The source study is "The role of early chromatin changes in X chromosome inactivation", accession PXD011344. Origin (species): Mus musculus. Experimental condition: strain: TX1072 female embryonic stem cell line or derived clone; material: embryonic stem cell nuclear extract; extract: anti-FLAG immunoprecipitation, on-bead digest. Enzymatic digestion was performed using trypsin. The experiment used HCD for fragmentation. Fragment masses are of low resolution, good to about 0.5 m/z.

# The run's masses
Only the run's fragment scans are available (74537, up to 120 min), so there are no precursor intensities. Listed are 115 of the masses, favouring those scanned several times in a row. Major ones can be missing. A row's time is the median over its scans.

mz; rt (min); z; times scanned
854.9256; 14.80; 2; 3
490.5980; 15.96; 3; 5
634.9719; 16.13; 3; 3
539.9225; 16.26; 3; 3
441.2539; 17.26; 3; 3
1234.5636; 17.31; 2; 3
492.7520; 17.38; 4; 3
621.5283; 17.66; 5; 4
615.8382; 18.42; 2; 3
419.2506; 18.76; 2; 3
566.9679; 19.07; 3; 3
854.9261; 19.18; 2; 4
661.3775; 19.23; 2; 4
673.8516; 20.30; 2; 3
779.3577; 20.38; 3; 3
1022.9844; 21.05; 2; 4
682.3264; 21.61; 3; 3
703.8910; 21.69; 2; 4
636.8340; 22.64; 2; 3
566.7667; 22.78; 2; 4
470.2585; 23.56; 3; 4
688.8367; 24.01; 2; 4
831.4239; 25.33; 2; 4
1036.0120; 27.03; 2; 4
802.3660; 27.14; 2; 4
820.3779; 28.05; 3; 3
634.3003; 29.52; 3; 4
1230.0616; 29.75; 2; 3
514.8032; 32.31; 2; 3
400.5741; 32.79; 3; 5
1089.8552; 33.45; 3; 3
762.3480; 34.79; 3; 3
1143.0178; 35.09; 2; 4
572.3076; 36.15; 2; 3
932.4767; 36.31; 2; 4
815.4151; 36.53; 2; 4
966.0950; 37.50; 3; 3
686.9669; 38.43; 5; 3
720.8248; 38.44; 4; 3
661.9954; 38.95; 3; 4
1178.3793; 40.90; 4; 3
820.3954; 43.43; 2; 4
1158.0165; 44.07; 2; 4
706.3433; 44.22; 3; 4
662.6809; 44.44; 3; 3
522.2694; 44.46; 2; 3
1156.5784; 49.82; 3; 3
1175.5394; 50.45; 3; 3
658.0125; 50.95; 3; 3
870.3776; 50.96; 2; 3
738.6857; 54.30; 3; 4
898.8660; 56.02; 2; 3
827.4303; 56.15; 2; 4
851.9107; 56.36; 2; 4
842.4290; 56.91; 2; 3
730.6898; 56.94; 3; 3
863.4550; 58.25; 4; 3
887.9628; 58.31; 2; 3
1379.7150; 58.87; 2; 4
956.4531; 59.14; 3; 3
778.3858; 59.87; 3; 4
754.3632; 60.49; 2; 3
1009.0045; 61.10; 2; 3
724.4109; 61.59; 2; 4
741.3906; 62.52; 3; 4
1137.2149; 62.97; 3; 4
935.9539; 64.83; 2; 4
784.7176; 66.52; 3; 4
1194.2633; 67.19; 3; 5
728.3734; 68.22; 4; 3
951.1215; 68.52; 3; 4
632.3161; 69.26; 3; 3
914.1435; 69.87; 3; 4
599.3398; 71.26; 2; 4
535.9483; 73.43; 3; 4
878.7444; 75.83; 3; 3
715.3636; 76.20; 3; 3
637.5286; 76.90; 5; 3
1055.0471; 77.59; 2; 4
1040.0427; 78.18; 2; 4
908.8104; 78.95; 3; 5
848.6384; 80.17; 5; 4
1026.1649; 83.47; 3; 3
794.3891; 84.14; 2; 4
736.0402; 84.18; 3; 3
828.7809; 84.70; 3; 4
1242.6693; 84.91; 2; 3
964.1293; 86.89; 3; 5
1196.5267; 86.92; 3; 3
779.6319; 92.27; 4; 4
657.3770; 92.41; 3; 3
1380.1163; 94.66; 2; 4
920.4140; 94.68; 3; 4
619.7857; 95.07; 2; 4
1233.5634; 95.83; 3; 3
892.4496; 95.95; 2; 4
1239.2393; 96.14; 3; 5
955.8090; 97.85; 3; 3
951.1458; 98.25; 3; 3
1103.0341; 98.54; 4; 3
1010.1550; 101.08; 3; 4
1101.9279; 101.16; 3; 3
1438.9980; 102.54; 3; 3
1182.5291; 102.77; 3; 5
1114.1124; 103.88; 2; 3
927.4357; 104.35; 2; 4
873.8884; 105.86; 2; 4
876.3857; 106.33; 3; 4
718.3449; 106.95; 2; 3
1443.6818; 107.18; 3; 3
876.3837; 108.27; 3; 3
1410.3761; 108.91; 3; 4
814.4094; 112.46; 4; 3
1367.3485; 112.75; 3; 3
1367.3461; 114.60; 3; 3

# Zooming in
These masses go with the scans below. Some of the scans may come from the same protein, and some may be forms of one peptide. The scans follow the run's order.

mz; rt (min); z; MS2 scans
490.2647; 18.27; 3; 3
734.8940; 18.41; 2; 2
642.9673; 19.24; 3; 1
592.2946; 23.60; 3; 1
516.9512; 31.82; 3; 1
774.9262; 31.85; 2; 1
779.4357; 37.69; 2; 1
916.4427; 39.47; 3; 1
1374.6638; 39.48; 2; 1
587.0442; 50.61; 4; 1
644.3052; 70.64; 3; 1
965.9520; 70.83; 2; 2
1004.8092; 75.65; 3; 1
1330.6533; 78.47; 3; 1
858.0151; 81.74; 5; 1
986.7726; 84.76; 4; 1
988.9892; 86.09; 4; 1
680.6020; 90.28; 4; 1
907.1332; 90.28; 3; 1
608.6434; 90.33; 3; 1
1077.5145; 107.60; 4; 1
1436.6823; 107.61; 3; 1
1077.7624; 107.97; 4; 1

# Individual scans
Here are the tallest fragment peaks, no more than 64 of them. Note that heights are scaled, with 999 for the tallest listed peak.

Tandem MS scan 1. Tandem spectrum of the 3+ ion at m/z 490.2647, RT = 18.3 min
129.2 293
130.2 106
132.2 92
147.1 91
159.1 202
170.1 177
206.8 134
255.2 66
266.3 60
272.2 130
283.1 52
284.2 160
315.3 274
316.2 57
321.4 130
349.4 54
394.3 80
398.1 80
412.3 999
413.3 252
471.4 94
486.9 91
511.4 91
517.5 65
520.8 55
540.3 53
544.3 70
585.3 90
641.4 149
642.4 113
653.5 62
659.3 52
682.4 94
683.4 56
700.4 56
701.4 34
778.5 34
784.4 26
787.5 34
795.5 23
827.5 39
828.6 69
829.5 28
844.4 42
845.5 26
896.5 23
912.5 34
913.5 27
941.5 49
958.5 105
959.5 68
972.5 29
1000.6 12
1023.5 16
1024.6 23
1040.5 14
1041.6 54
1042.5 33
Assignments:
y1-H2O 129.2
y1 147.1
immonium W 159.1
y4++ 206.8
a2 272.2
y3 315.3
y4 412.3
y4 isotope 413.3
y5 511.4
b4-NH3 540.3
y11++ 585.3
y7 682.4
b6 787.5
b7-NH3 827.5
b7 844.4
b7 isotope 845.5
y9 912.5
b8-NH3 941.5
b8 958.5
b8 isotope 959.5
y10-NH3 1024.6
b9-NH3 1040.5
y10 1041.6
y10 isotope 1042.5
Plausible peptides: {"WLKETEGNVPPAK": 0.99}

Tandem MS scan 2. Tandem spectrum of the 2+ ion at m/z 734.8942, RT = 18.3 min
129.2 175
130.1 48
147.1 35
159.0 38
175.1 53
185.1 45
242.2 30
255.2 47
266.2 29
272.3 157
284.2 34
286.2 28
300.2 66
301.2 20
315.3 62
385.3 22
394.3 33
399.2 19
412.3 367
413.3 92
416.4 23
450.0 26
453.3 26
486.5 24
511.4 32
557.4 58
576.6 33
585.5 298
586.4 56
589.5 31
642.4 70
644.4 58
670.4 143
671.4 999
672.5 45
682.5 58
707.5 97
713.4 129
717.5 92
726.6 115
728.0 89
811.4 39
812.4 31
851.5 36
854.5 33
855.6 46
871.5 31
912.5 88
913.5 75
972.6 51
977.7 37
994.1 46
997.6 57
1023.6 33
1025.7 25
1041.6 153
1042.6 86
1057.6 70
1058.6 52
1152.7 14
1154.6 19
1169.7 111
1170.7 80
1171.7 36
Same neutral mass as scan 1, at another charge and at about the same time. Recurring here: scan 1's y1, y3, y4, y5, y7, y9, y10 and y11++.
Assignments:
y1-H2O 129.2
y1 147.1
a2 272.3
b2 300.2
y3 315.3
y4 412.3
y4 isotope 413.3
y5 511.4
b4 557.4
y11++ 585.5
y7 682.5
y9 912.5
y10-H2O 1023.6
y10 1041.6
y10 isotope 1042.6
b9 1057.6
b9 isotope 1058.6
y11-NH3 1152.7
b10 1154.6
y11 1169.7
y11 isotope 1170.7
Plausible peptides: {"WLKETEGNVPPAK": 0.99}

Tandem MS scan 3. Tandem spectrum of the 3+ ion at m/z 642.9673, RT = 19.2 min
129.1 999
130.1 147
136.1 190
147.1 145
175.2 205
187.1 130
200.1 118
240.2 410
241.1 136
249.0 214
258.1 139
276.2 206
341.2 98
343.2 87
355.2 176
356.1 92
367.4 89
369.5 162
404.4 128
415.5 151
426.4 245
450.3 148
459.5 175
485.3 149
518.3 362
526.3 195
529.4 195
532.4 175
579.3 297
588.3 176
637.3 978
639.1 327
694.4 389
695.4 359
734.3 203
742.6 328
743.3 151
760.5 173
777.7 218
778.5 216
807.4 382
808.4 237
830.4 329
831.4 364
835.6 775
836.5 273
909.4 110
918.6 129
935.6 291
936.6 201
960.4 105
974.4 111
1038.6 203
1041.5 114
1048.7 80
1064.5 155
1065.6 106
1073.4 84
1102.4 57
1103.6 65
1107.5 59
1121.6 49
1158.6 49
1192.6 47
Assignments:
y1-H2O 129.1
y1 147.1
b3++ 187.1
b2-H2O 240.2
b2 258.1
b3-H2O 355.2
y6++ 404.4
y3 450.3
y4 579.3
p-H2O+++ 637.3
y5 694.4
y12++ 742.6
y6 807.4
y6 isotope 808.4
y14++ 835.6
y7-NH3 918.6
y7 935.6
y7 isotope 936.6
b9-H2O 974.4
y8 1064.5
y8 isotope 1065.6
b10-H2O 1102.4
b10-NH3 1103.6
y9 1192.6
Plausible peptides: {"EKDASTCQEQLDEFRK": 0.99}

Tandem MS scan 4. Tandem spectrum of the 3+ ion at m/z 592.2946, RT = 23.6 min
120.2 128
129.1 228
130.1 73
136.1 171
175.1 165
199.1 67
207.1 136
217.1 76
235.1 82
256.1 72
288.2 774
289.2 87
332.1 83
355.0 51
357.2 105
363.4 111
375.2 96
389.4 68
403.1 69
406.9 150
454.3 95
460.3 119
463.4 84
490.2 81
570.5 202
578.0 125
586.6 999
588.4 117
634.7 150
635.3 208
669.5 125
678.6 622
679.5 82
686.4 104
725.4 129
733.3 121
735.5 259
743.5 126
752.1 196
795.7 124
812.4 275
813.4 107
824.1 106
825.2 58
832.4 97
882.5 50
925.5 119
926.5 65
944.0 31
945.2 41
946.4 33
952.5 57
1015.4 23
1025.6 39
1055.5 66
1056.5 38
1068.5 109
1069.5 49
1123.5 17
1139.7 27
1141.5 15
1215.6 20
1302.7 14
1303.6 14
Assignments:
immonium F 120.2
y1 175.1
b3-NH3 256.1
y2 288.2
y6++ 363.4
y7++ 406.9
y8-H2O++ 454.3
y4 460.3
y8++ 463.4
b5-NH3 490.2
y10++ 570.5
p-H2O+++ 586.6
y5 588.4
y11++ 634.7
y12-H2O++ 669.5
y12++ 678.6
y6 725.4
b7-H2O 733.3
b14-H2O++ 735.5
y13++ 752.1
y14++ 795.7
y7 812.4
y7 isotope 813.4
y15++ 824.1
b8-H2O 832.4
y8 925.5
y8 isotope 926.5
y10 1139.7
Plausible peptides: {"QGSFSEDVISHKGDLR": 0.99}

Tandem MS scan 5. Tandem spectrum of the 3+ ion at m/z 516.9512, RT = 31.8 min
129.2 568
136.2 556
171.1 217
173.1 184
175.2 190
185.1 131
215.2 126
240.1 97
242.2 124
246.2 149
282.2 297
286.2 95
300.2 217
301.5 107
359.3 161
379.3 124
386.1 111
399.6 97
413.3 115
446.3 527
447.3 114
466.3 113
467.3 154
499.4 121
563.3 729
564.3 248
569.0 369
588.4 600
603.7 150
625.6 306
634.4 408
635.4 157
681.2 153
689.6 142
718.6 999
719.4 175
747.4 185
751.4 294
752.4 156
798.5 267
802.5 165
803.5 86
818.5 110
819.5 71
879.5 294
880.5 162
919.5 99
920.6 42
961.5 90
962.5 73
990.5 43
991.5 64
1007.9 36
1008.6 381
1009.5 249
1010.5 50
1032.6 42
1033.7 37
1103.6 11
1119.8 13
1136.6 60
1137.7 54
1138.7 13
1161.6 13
Assignments:
immonium Y 136.2
b2 171.1
y1 175.2
y2 246.2
b3-H2O 282.2
b3 300.2
y3 359.3
b4 413.3
y4 446.3
y4 isotope 447.3
y5-H2O 499.4
y10++ 569.0
y6 588.4
y11++ 625.6
y13++ 718.6
y7 751.4
y7 isotope 752.4
b7 798.5
y8 879.5
y8 isotope 880.5
b8 961.5
y9-H2O 990.5
y9-NH3 991.5
y9 1008.6
y9 isotope 1009.5
b9 1032.6
b10 1103.6
y10 1136.6
y10 isotope 1137.7
Plausible peptides: {"LGELKEQYAASLAR": 0.99}

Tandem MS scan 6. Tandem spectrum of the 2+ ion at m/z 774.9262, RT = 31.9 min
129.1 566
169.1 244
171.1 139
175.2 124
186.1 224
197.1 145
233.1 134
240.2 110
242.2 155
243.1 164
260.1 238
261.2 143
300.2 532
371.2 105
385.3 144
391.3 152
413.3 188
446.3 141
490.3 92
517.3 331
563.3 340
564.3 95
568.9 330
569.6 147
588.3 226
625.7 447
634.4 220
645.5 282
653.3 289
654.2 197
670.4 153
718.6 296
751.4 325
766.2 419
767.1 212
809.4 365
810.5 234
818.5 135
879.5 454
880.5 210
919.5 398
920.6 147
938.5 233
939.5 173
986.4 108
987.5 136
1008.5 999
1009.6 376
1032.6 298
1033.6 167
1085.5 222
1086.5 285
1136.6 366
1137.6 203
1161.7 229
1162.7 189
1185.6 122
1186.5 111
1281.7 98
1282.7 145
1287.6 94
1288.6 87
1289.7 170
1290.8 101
Same neutral mass as scan 5, in a different charge state and at about the same time. Shared peaks include that scan's y6, y7, y8, y9, y10, y10++, y11++ and y13++.
Assignments:
b2 171.1
y1 175.2
b3 300.2
a4 385.3
b4 413.3
y4 446.3
y5 517.3
y10++ 568.9
y6 588.3
y11++ 625.7
b6-NH3 653.3
b6 670.4
y13++ 718.6
y7 751.4
p-H2O++ 766.2
y8 879.5
y8 isotope 880.5
y9 1008.5
y9 isotope 1009.6
b9 1032.6
b9 isotope 1033.6
b10-H2O 1085.5
b10-NH3 1086.5
y10 1136.6
y10 isotope 1137.6
Plausible peptides: {"LGELKEQYAASLAR": 0.99}

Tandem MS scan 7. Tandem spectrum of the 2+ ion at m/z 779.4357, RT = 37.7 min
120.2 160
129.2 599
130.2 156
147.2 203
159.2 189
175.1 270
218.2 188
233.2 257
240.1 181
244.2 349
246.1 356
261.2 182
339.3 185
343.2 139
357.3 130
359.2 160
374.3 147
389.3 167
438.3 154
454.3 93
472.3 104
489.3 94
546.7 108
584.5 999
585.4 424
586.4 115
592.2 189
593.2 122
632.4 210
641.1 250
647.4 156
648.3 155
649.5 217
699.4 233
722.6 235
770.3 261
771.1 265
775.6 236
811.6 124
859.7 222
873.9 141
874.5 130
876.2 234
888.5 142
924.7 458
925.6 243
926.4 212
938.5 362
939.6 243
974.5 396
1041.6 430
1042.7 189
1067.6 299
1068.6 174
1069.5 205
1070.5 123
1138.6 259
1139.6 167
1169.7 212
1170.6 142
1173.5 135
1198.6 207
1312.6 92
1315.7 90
Assignments:
immonium F 120.2
y1-H2O 129.2
y1 147.2
a2 233.2
y2 246.1
b2 261.2
y3-NH3 357.3
y3 374.3
b3 389.3
a4 489.3
y5 584.5
y5 isotope 585.4
b5 632.4
y11++ 649.5
y6 699.4
p-H2O++ 770.3
b7 859.7
b8 974.5
y9 1041.6
y9 isotope 1042.7
y10 1169.7
y10 isotope 1170.6
b11 1312.6
Plausible peptides: {"LFQKDQVDPLQVK": 0.99}

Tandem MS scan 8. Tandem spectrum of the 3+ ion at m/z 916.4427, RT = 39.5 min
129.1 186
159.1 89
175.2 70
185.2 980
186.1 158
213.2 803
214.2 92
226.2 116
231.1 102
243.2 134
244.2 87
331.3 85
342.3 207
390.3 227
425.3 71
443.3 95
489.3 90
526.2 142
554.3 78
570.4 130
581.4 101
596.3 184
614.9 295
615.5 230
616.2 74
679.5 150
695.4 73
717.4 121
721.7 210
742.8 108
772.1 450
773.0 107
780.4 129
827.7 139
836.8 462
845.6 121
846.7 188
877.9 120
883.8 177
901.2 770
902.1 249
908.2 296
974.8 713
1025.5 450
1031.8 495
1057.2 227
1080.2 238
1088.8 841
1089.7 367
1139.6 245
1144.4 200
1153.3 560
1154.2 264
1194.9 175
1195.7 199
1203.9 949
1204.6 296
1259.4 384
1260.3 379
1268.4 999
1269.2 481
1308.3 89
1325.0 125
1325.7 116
Assignments:
y1-H2O 129.1
a2 185.2
b2 213.2
b3 342.3
y3 390.3
b4-H2O 425.3
b4 443.3
y4 489.3
b5-H2O 554.3
y11++ 614.9
y12++ 679.5
y14++ 772.1
y15++ 836.8
y23+++ 883.8
y16++ 901.2
y17++ 974.8
y18++ 1031.8
y19++ 1088.8
y20++ 1153.3
y21++ 1203.9
y22++ 1268.4
y23++ 1325.0
Plausible peptides: {"VLETENNFEEGQEPSATRNLVNEK": 0.99}

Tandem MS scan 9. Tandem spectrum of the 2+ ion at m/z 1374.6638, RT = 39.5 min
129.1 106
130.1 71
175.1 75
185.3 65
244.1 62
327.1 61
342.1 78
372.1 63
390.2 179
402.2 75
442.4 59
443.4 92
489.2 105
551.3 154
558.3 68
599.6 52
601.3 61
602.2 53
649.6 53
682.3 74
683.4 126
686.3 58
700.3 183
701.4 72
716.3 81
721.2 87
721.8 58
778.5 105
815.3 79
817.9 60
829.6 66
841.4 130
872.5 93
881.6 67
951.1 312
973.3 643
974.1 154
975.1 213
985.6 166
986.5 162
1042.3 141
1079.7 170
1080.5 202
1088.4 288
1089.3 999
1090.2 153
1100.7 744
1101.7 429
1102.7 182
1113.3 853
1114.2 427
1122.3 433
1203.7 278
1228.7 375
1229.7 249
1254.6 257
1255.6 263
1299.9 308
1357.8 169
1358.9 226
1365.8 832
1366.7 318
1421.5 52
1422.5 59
Assignments:
y1-H2O 129.1
a2 185.3
b3 342.1
y3-H2O 372.1
y3 390.2
b4 443.4
y4 489.2
b6 686.3
y6 716.3
y7 872.5
y8 973.3
y8 isotope 974.1
y19-H2O++ 1079.7
y21++ 1203.7
y11 1228.7
y11 isotope 1229.7
y12 1357.8
Plausible peptides: {"VLETENNFEEGQEPSATRNLVNEK as its M+1 isotope": 0.99}

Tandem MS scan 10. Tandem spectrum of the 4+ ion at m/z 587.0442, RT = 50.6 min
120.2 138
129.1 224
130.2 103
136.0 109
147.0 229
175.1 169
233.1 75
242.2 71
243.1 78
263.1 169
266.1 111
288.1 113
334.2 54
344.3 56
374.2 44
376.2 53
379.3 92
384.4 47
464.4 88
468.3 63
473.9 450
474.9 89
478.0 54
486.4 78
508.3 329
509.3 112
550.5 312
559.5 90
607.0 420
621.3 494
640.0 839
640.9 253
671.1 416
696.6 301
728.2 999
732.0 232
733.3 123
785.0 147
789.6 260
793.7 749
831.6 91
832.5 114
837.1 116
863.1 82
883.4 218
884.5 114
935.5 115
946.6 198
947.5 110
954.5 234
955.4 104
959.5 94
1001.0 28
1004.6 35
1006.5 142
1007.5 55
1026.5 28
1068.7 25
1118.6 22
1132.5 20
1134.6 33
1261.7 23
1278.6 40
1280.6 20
Assignments:
immonium F 120.2
y1-H2O 129.1
y1 147.0
b2 266.1
b3 379.3
y8++ 468.3
b4 508.3
b4 isotope 509.3
b5 621.3
y12++ 640.0
y13++ 696.6
y14++ 732.0
y15++ 789.6
y7 832.5
y16++ 863.1
b7 883.4
b7 isotope 884.5
y8 935.5
b8 954.5
b8 isotope 955.4
y9 1006.5
y9 isotope 1007.5
b19-H2O++ 1026.5
y10 1134.6
y12 1278.6
Plausible peptides: {"HQLEIFDALGSQACSNKNLEK": 0.99}

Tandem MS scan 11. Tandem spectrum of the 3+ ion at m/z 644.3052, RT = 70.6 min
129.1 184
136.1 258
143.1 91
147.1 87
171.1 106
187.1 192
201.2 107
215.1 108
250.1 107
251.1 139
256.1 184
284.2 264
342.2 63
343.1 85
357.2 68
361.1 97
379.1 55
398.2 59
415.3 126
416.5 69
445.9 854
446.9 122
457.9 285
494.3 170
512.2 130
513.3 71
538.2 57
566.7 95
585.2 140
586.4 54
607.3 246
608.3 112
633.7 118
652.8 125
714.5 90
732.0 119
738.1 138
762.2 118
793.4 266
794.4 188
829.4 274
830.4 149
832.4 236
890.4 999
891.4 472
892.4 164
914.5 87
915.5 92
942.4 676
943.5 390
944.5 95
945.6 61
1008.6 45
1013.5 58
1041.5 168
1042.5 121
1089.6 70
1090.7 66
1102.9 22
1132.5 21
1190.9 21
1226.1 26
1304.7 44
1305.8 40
Assignments:
y1-H2O 129.1
immonium Y 136.1
y1 147.1
y2 250.1
y3-H2O 361.1
y3 379.1
b7++ 415.3
y7++ 445.9
y4 494.3
b9-H2O++ 512.2
b5 585.2
y5 607.3
y5 isotope 608.3
b6 or y12-H2O++ 714.5
y6 793.4
b7 829.4
b7 isotope 830.4
b14-H2O++ 832.4
y7 890.4
y7 isotope 891.4
b8 942.4
b8 isotope 943.5
b9 1041.5
b9 isotope 1042.5
Plausible peptides: {"YQGHVEDLVPWIDECK": 0.99}

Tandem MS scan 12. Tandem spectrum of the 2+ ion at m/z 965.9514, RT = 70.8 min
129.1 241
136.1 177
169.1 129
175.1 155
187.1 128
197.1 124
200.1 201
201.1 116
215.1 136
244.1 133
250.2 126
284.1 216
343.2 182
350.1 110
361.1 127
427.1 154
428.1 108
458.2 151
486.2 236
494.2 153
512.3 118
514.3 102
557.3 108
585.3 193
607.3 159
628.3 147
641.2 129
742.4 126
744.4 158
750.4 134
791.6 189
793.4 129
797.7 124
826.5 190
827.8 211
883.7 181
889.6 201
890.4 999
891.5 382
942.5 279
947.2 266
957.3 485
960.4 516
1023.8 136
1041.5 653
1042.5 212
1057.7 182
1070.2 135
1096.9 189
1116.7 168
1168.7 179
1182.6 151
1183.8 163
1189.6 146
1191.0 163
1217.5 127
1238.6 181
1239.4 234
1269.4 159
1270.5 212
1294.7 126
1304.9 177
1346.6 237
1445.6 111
The same neutral mass as scan 11, in a different charge state and at about the same time. Shared peaks include that scan's b5, b8, b9, y2, y4, y5, y6 and y7.
Assignments:
y1-H2O 129.1
y2 250.2
y3-H2O 361.1
a4 458.2
b4 486.2
y4 494.2
a5 557.3
b5 585.3
y5 607.3
y6 793.4
y7 890.4
y7 isotope 891.5
b8 942.5
p-H2O++ 957.3
b9 1041.5
b9 isotope 1042.5
y10 1217.5
y11 1346.6
y12 1445.6
Plausible peptides: {"YQGHVEDLVPWIDECK": 0.99}

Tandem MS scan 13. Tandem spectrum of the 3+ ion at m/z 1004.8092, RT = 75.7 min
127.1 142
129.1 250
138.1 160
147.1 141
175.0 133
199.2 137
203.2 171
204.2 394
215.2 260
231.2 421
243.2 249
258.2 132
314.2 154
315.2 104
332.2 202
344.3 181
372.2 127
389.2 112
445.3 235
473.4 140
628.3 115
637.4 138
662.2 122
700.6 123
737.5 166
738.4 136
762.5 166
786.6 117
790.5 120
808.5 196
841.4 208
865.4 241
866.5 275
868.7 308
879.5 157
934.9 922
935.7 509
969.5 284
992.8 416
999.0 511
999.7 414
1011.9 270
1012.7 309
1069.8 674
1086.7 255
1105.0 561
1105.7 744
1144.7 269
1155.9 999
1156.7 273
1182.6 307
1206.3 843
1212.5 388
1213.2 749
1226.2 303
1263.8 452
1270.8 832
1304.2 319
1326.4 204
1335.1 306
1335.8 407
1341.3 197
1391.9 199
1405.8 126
Assignments:
y1-H2O 129.1
y1 147.1
b2 175.0
y2 204.2
y3-H2O 314.2
y3 332.2
a4 389.2
y4 445.3
b8 841.4
y24+++ 866.5
b15++ 868.7
p-H2O+++ 999.0
y20++ 1086.7
y11 1105.7
b21++ 1155.9
b22-H2O++ 1182.6
y22++ 1212.5
b23-H2O++ 1226.2
b25++ 1341.3
Plausible peptides: {"SSLEATHDMVTRFMETADSNSASVLQGK": 0.90}

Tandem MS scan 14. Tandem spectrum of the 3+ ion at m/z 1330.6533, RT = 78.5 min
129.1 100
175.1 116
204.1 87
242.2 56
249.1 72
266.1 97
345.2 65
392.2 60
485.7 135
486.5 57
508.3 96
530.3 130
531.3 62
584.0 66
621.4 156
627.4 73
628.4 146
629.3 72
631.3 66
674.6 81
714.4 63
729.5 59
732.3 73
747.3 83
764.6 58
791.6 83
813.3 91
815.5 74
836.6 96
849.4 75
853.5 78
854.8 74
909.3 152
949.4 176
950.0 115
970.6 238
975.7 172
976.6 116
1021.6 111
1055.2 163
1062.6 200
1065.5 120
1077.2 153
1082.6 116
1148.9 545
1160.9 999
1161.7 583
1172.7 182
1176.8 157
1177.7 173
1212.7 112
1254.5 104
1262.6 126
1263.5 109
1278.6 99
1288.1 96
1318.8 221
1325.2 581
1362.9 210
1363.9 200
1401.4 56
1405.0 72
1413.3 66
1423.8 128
Assignments:
y1 175.1
b2-NH3 249.1
b2 266.1
b4 508.3
y4 530.3
y4 isotope 531.3
b5 621.4
y5 631.3
y11++ 674.6
b7 836.6
y18++ 1062.6
y9-NH3 1065.5
y9 1082.6
y21++ 1212.7
y22++ 1262.6
y23++ 1318.8
Plausible peptides: {"HQELLSQQQNFIVATQSVQSFLDQHSHNLTPEER as its M+1 isotope": 0.25, "HQELLSQQQNFIVATQSVQSFLDQ(deam)HSHNLTPEER": 0.20, "HQELLSQQQNFIVATQ(deam)SVQSFLDQHSHNLTPEER": 0.15, "HQELLSQQQNFIVATQSVQ(deam)SFLDQHSHNLTPEER": 0.10}

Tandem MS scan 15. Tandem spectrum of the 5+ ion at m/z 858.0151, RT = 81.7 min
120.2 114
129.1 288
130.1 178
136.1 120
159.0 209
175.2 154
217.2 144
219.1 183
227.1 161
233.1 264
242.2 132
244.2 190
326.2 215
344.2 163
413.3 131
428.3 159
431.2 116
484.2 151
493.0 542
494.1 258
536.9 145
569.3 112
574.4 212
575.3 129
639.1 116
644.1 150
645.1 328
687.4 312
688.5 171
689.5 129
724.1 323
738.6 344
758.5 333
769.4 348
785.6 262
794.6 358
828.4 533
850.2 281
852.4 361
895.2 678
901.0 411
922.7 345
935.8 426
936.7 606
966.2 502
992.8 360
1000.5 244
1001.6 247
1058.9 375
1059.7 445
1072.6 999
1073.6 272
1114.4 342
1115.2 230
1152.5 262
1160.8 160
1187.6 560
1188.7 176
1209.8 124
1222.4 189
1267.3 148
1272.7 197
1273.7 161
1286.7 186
Assignments:
immonium F 120.2
y1-H2O 129.1
immonium W 159.0
a2 233.1
y2-H2O 242.2
y6++ 344.2
y9++ 493.0
y5 574.4
b10++ 645.1
y6 687.4
y6 isotope 688.5
y7 758.5
b6 769.4
b12++ 794.6
b14++ 922.7
y18++ 935.8
b15++ 966.2
y19++ 992.8
y27+++ 1000.5
b27+++ 1072.6
y21++ 1114.4
b18++ 1152.5
y23++ 1222.4
y13 1272.7
y13 isotope 1273.7
Plausible peptides: {"FLQDHKEFENWLQQSENELDSMHKGGSSPEALNSLLK": 0.90}

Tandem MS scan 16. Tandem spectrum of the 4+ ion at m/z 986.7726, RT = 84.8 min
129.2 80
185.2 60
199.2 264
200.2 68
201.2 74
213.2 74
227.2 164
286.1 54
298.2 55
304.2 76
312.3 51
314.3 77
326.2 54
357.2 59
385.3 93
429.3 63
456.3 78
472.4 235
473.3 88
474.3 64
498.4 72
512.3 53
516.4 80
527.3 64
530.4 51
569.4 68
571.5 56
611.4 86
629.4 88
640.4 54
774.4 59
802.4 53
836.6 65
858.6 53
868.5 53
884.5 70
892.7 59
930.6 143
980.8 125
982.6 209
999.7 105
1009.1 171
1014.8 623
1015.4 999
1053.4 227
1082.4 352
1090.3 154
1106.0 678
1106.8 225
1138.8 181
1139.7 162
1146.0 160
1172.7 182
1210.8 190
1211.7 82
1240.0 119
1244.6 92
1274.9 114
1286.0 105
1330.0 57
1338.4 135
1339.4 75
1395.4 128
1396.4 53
Assignments:
y1-H2O 129.2
a2 199.2
b2 227.2
b3 314.3
y3-H2O 357.2
b4 429.3
y4 472.4
y4 isotope 473.3
b5-H2O 512.3
b5 530.4
y5 571.5
b6-H2O 611.4
b6 629.4
y7 836.6
b9-H2O 884.5
y23+++ 892.7
y24+++ 930.6
b10 999.7
y27+++ 1014.8
b30+++ or y29+++ 1082.4
y30+++ 1106.0
y31+++ 1138.8
y20++ 1146.0
y32+++ 1172.7
y34+++ 1240.0
y23++ 1338.4
Plausible peptides: {"LLSDTVASDPGVLQQQLATTKQLQEELAEHQVPVEK as its M+1 isotope": 0.60, "LLSDTVASDPGVLQQQLATTKQ(deam)LQEELAEHQVPVEK": 0.05, "LLSDTVASDPGVLQQQ(deam)LATTKQLQEELAEHQVPVEK": 0.05, "LLSDTVASDPGVLQQQLATTKQLQ(deam)EELAEHQVPVEK": 0.05}

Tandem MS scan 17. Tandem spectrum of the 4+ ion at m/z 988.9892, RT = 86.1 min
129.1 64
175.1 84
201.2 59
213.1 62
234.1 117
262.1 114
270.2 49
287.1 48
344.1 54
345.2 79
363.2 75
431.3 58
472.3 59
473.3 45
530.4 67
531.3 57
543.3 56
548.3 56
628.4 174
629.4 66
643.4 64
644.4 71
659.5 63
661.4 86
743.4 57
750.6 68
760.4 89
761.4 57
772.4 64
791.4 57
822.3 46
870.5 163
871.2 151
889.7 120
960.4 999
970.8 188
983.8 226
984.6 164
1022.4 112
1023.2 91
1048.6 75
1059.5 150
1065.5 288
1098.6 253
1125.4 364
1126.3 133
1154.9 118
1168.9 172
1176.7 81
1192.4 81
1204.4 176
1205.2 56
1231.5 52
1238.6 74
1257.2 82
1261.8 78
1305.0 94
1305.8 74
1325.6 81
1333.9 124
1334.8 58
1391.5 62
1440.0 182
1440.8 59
Assignments:
y1 175.1
a2 234.1
b2 262.1
b3-H2O 345.2
b3 363.2
y3 431.3
y4 530.4
b5 548.3
b6-H2O 643.4
y5 659.5
b6 661.4
b7-NH3 743.4
b7 760.4
b7 isotope 761.4
y6 772.4
y23+++ 870.5
y24+++ 889.7
y26+++ 960.4
y16++ 970.8
y28+++ 1022.4
y8 1048.6
y29+++ 1065.5
y30+++ 1098.6
y19++ 1125.4
y32+++ 1154.9
y20++ 1168.9
y9 1176.7
y21++ 1204.4
y22++ 1261.8
y23++ 1305.0
y24++ 1333.9
y25++ 1391.5
y26++ 1440.0
Plausible peptides: {"NFTQGLVEDAPDGSDASPLVHQAEVAQQEFLEVKQR": 0.99}

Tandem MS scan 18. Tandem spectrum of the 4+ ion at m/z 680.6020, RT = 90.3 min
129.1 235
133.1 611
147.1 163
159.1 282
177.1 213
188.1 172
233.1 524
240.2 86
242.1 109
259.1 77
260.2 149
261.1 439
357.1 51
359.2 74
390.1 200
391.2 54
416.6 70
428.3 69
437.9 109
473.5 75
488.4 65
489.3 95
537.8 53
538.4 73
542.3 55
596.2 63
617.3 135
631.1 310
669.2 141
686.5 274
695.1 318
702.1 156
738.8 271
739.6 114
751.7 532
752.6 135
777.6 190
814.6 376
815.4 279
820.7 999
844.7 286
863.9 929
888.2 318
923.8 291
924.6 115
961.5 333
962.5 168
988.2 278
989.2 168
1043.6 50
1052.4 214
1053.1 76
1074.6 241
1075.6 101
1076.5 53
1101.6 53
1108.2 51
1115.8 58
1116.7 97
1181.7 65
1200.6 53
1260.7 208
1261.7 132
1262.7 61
Assignments:
y1-H2O 129.1
y1 147.1
immonium W 159.1
a2 233.1
y2-H2O 242.1
y2 260.2
b2 261.1
y3 359.2
b3 390.1
b3 isotope 391.2
b7++ 437.9
b8++ 473.5
y4 488.4
b4 489.3
y9++ 537.8
y5 617.3
y10++ 631.1
y11++ 695.1
y18+++ or b18+++ 702.1
y12++ 751.7
y20+++ 777.6
b14-H2O++ or y21-H2O+++ 814.6
y21+++ or b21+++ 820.7
y14++ 844.7
y22+++ 863.9
y15++ 888.2
y16++ 923.8
y8 961.5
y8 isotope 962.5
y17++ or b17++ 988.2
y18++ or b18++ 1052.4
y9 1074.6
y9 isotope 1075.6
b10-H2O 1101.6
b19++ 1116.7
b11-H2O 1200.6
y10 1260.7
y10 isotope 1261.7
Plausible peptides: {"MEEVQKEASSVLQWLESKEEVLK": 0.99}

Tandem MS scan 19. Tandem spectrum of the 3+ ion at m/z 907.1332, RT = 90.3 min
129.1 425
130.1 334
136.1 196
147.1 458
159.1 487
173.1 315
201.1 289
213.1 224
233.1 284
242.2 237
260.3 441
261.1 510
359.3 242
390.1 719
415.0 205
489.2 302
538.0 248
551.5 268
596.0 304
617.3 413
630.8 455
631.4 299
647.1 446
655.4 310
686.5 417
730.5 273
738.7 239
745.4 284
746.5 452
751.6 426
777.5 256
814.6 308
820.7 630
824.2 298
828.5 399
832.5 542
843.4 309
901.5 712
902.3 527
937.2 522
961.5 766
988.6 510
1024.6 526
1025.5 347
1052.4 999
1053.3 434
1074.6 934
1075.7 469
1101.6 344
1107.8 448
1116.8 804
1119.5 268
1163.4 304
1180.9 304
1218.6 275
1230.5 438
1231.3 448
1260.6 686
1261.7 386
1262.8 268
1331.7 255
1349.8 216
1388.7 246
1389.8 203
The same neutral mass as scan 18, in a different charge state and at about the same time. Recurring here: that scan's y2, y3, y8, y9, y9++, y10, y12++ and y20+++.
Assignments:
y1 147.1
immonium W 159.1
a2 233.1
y2-H2O 242.2
y2 260.3
b2 261.1
y3 359.3
b3 390.1
b4 489.2
y9++ 538.0
b10-H2O++ 551.5
b5 or y5 617.3
b13++ 730.5
b6 or y6 745.4
y12++ 751.6
y20+++ 777.5
y21+++ or b21+++ 820.7
y7 832.5
p-H2O+++ 901.5
y8 961.5
y18++ or b18++ 1052.4
y9 1074.6
y9 isotope 1075.7
b19++ 1116.8
b10 1119.5
b20++ 1180.9
b11 1218.6
b21++ or y21++ 1230.5
y10 1260.6
y10 isotope 1261.7
b12 1331.7
y11 1388.7
y11 isotope 1389.8
Plausible peptides: {"MEEVQKEASSVLQWLESKEEVLK": 0.99}

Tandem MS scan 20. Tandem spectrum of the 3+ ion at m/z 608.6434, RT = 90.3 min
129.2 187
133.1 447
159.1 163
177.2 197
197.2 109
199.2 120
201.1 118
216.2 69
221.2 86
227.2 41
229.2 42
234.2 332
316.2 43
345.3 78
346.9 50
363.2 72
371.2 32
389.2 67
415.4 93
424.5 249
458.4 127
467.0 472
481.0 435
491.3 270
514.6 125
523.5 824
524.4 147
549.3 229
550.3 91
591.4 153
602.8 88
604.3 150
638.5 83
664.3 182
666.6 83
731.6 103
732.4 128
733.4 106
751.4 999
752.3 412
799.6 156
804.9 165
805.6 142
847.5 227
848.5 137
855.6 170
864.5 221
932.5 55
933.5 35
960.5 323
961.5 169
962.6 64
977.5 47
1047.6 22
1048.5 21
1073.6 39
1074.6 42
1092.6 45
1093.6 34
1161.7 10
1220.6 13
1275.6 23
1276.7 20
Assignments:
y1-H2O 129.2
immonium W 159.1
a2 197.2
y2-H2O 216.2
y2 234.2
y3-H2O 345.3
y3 363.2
b7-H2O++ 415.4
b7++ 424.5
b8++ 481.0
b4 491.3
y4 549.3
y4 isotope 550.3
p-H2O+++ 602.8
b5 604.3
b11++ 638.5
y5 664.3
b12++ 731.6
b6 732.4
y6 751.4
y6 isotope 752.3
b7 847.5
b7 isotope 848.5
y7 864.5
b8 960.5
b8 isotope 961.5
y8 977.5
b9 1073.6
y9-H2O 1074.6
y9 1092.6
y9 isotope 1093.6
y10 1220.6
b11 1275.6
b11 isotope 1276.7
Plausible peptides: {"(pyro)-QIEHLKDLISDWESK": 0.99}

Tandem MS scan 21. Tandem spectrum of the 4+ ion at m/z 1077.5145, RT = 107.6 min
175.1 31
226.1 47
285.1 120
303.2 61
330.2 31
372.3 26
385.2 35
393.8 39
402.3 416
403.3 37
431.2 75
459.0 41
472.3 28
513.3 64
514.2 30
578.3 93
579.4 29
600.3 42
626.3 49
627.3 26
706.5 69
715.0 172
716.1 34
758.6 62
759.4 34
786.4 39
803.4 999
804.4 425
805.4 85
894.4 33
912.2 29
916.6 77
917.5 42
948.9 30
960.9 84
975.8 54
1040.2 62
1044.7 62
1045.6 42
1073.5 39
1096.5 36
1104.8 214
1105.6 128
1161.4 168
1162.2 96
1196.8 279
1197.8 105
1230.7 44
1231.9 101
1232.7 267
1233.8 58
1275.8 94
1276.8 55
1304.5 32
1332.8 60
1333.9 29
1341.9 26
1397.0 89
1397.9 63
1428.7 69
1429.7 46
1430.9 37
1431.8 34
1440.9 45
Assignments:
y1 175.1
b2 285.1
y2 303.2
b3 372.3
y6++ 402.3
y3 431.2
y4 578.3
y4 isotope 579.4
y5 706.5
y12++ 715.0
y13++ 758.6
y6-NH3 786.4
y6 803.4
y6 isotope 804.4
b7 894.4
y7 916.6
y7 isotope 917.5
b26+++ 960.9
y8 1044.7
y8 isotope 1045.6
b18++ 1104.8
b19++ 1161.4
b20++ 1196.8
y10 1230.7
b21++ 1231.9
b22++ 1275.8
b24++ 1332.8
b25++ 1397.0
y12 1428.7
y12 isotope 1429.7
Plausible peptides: {"FHSTYEELTGWLREAEEELAASGGQSPTGEQIPQFQQR": 0.99}

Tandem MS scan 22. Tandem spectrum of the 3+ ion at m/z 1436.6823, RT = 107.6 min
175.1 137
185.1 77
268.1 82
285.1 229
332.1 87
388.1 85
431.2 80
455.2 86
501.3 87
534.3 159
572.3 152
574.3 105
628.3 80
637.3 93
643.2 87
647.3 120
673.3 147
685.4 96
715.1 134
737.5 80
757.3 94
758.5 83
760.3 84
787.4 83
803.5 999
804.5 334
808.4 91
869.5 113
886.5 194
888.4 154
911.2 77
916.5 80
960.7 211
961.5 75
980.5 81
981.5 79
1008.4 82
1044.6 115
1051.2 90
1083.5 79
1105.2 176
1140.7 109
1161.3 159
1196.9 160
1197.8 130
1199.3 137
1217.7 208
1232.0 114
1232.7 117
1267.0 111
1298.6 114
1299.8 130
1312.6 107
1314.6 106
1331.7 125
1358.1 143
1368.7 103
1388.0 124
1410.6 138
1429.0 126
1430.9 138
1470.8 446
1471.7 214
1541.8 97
Assignments:
y1 175.1
b2 285.1
y3 431.2
b4-H2O 455.2
y12++ 715.1
y6 803.5
y6 isotope 804.5
b15++ 911.2
y7 916.5
b26+++ 960.7
y8 1044.6
b19++ 1161.3
b20++ 1196.9
b21++ 1232.0
y11 1331.7
Plausible peptides: {"FHSTYEELTGWLREAEEELAASGGQSPTGEQIPQFQQR as its M+1 isotope": 0.35}

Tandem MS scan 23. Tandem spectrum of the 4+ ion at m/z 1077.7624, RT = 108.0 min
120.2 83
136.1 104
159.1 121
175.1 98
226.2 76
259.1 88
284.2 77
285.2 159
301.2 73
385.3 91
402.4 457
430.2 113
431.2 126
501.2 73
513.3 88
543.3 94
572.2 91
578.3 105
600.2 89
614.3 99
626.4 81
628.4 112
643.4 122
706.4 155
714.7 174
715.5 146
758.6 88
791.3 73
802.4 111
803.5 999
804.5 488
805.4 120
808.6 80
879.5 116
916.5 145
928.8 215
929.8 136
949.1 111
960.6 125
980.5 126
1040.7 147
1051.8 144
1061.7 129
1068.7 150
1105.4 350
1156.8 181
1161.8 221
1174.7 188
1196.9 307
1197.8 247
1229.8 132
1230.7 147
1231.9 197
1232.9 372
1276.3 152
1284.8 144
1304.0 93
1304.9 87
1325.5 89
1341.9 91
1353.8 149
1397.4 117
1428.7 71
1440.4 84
Assignments:
immonium Y 136.1
immonium W 159.1
y1 175.1
b2 285.2
y6++ 402.4
y3 431.2
y4 578.3
y5 706.4
y13++ 758.6
y6 803.5
y6 isotope 804.5
y16++ 879.5
y7 916.5
b26+++ 960.6
b20++ 1196.9
y10 1230.7
y36+++ 1341.9
y12 1428.7
b26++ 1440.4
Plausible peptides: {"FHSTYEELTGWLREAEEELAASGGQSPTGEQIPQFQQR as its M+1 isotope": 0.20, "FHSTYEELTGWLR(cit)EAEEELAASGGQSPTGEQIPQFQQR": 0.15}
A deamidated peptide is hard to tell from a heavier isotope of the unmodified one.

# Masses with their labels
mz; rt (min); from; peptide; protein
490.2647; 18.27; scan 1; WLKETEGNVPPAK; Macf1
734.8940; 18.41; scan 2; WLKETEGNVPPAK; Macf1
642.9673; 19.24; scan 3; EKDASTCQEQLDEFRK; Macf1
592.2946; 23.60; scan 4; QGSFSEDVISHKGDLR; Macf1
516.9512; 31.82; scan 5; LGELKEQYAASLAR; Macf1
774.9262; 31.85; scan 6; LGELKEQYAASLAR; Macf1
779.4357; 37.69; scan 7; LFQKDQVDPLQVK; Macf1
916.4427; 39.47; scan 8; VLETENNFEEGQEPSATRNLVNEK; Macf1
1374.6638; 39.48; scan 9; VLETENNFEEGQEPSATRNLVNEK as its M+1 isotope; Macf1
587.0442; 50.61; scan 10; HQLEIFDALGSQACSNKNLEK; Macf1
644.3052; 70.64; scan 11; YQGHVEDLVPWIDECK; Macf1
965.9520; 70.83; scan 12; YQGHVEDLVPWIDECK; Macf1
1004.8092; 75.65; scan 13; SSLEATHDMVTRFMETADSNSASVLQGK; Macf1
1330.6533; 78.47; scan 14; HQELLSQQQNFIVATQSVQSFLDQHSHNLTPEER as its M+1 isotope (only a guess); Macf1, if the peptide is right
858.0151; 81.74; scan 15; FLQDHKEFENWLQQSENELDSMHKGGSSPEALNSLLK; Macf1
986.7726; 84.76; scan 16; LLSDTVASDPGVLQQQLATTKQLQEELAEHQVPVEK as its M+1 isotope (uncertain); Macf1, if the peptide is right
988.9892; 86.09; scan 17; NFTQGLVEDAPDGSDASPLVHQAEVAQQEFLEVKQR; Macf1
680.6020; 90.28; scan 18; MEEVQKEASSVLQWLESKEEVLK; Macf1
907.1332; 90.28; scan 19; MEEVQKEASSVLQWLESKEEVLK; Macf1
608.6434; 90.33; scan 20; (pyro)-QIEHLKDLISDWESK; Macf1
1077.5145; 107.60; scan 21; FHSTYEELTGWLREAEEELAASGGQSPTGEQIPQFQQR; Macf1
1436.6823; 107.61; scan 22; FHSTYEELTGWLREAEEELAASGGQSPTGEQIPQFQQR as its M+1 isotope (only a guess); Macf1, if the peptide is right
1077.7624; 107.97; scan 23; FHSTYEELTGWLREAEEELAASGGQSPTGEQIPQFQQR as its M+1 isotope (only a guess); Macf1, if the peptide is right

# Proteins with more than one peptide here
- Scans 1, 2, 3, 4, 5, 6, 7, 8, 9, 10, 11, 12, 13, 15, 17, 18, 19, 20 and 21: 14 peptides of Microtubule-actin cross-linking factor 1, isoforms 1/2/3/4 (Macf1, Q9QXZ0). These scans cover residues 3818-3831, 3849-3885, 3887-3902, 3911-3934, 4129-4156, 4281-4296, 4304-4316, 4327-4341, 4429-4451, 4872-4887, 4995-5015, 5035-5070, 5237-5249 and 5526-5563 of its 7354 residues. Scans 14, 16, 22 and 23 may belong here too.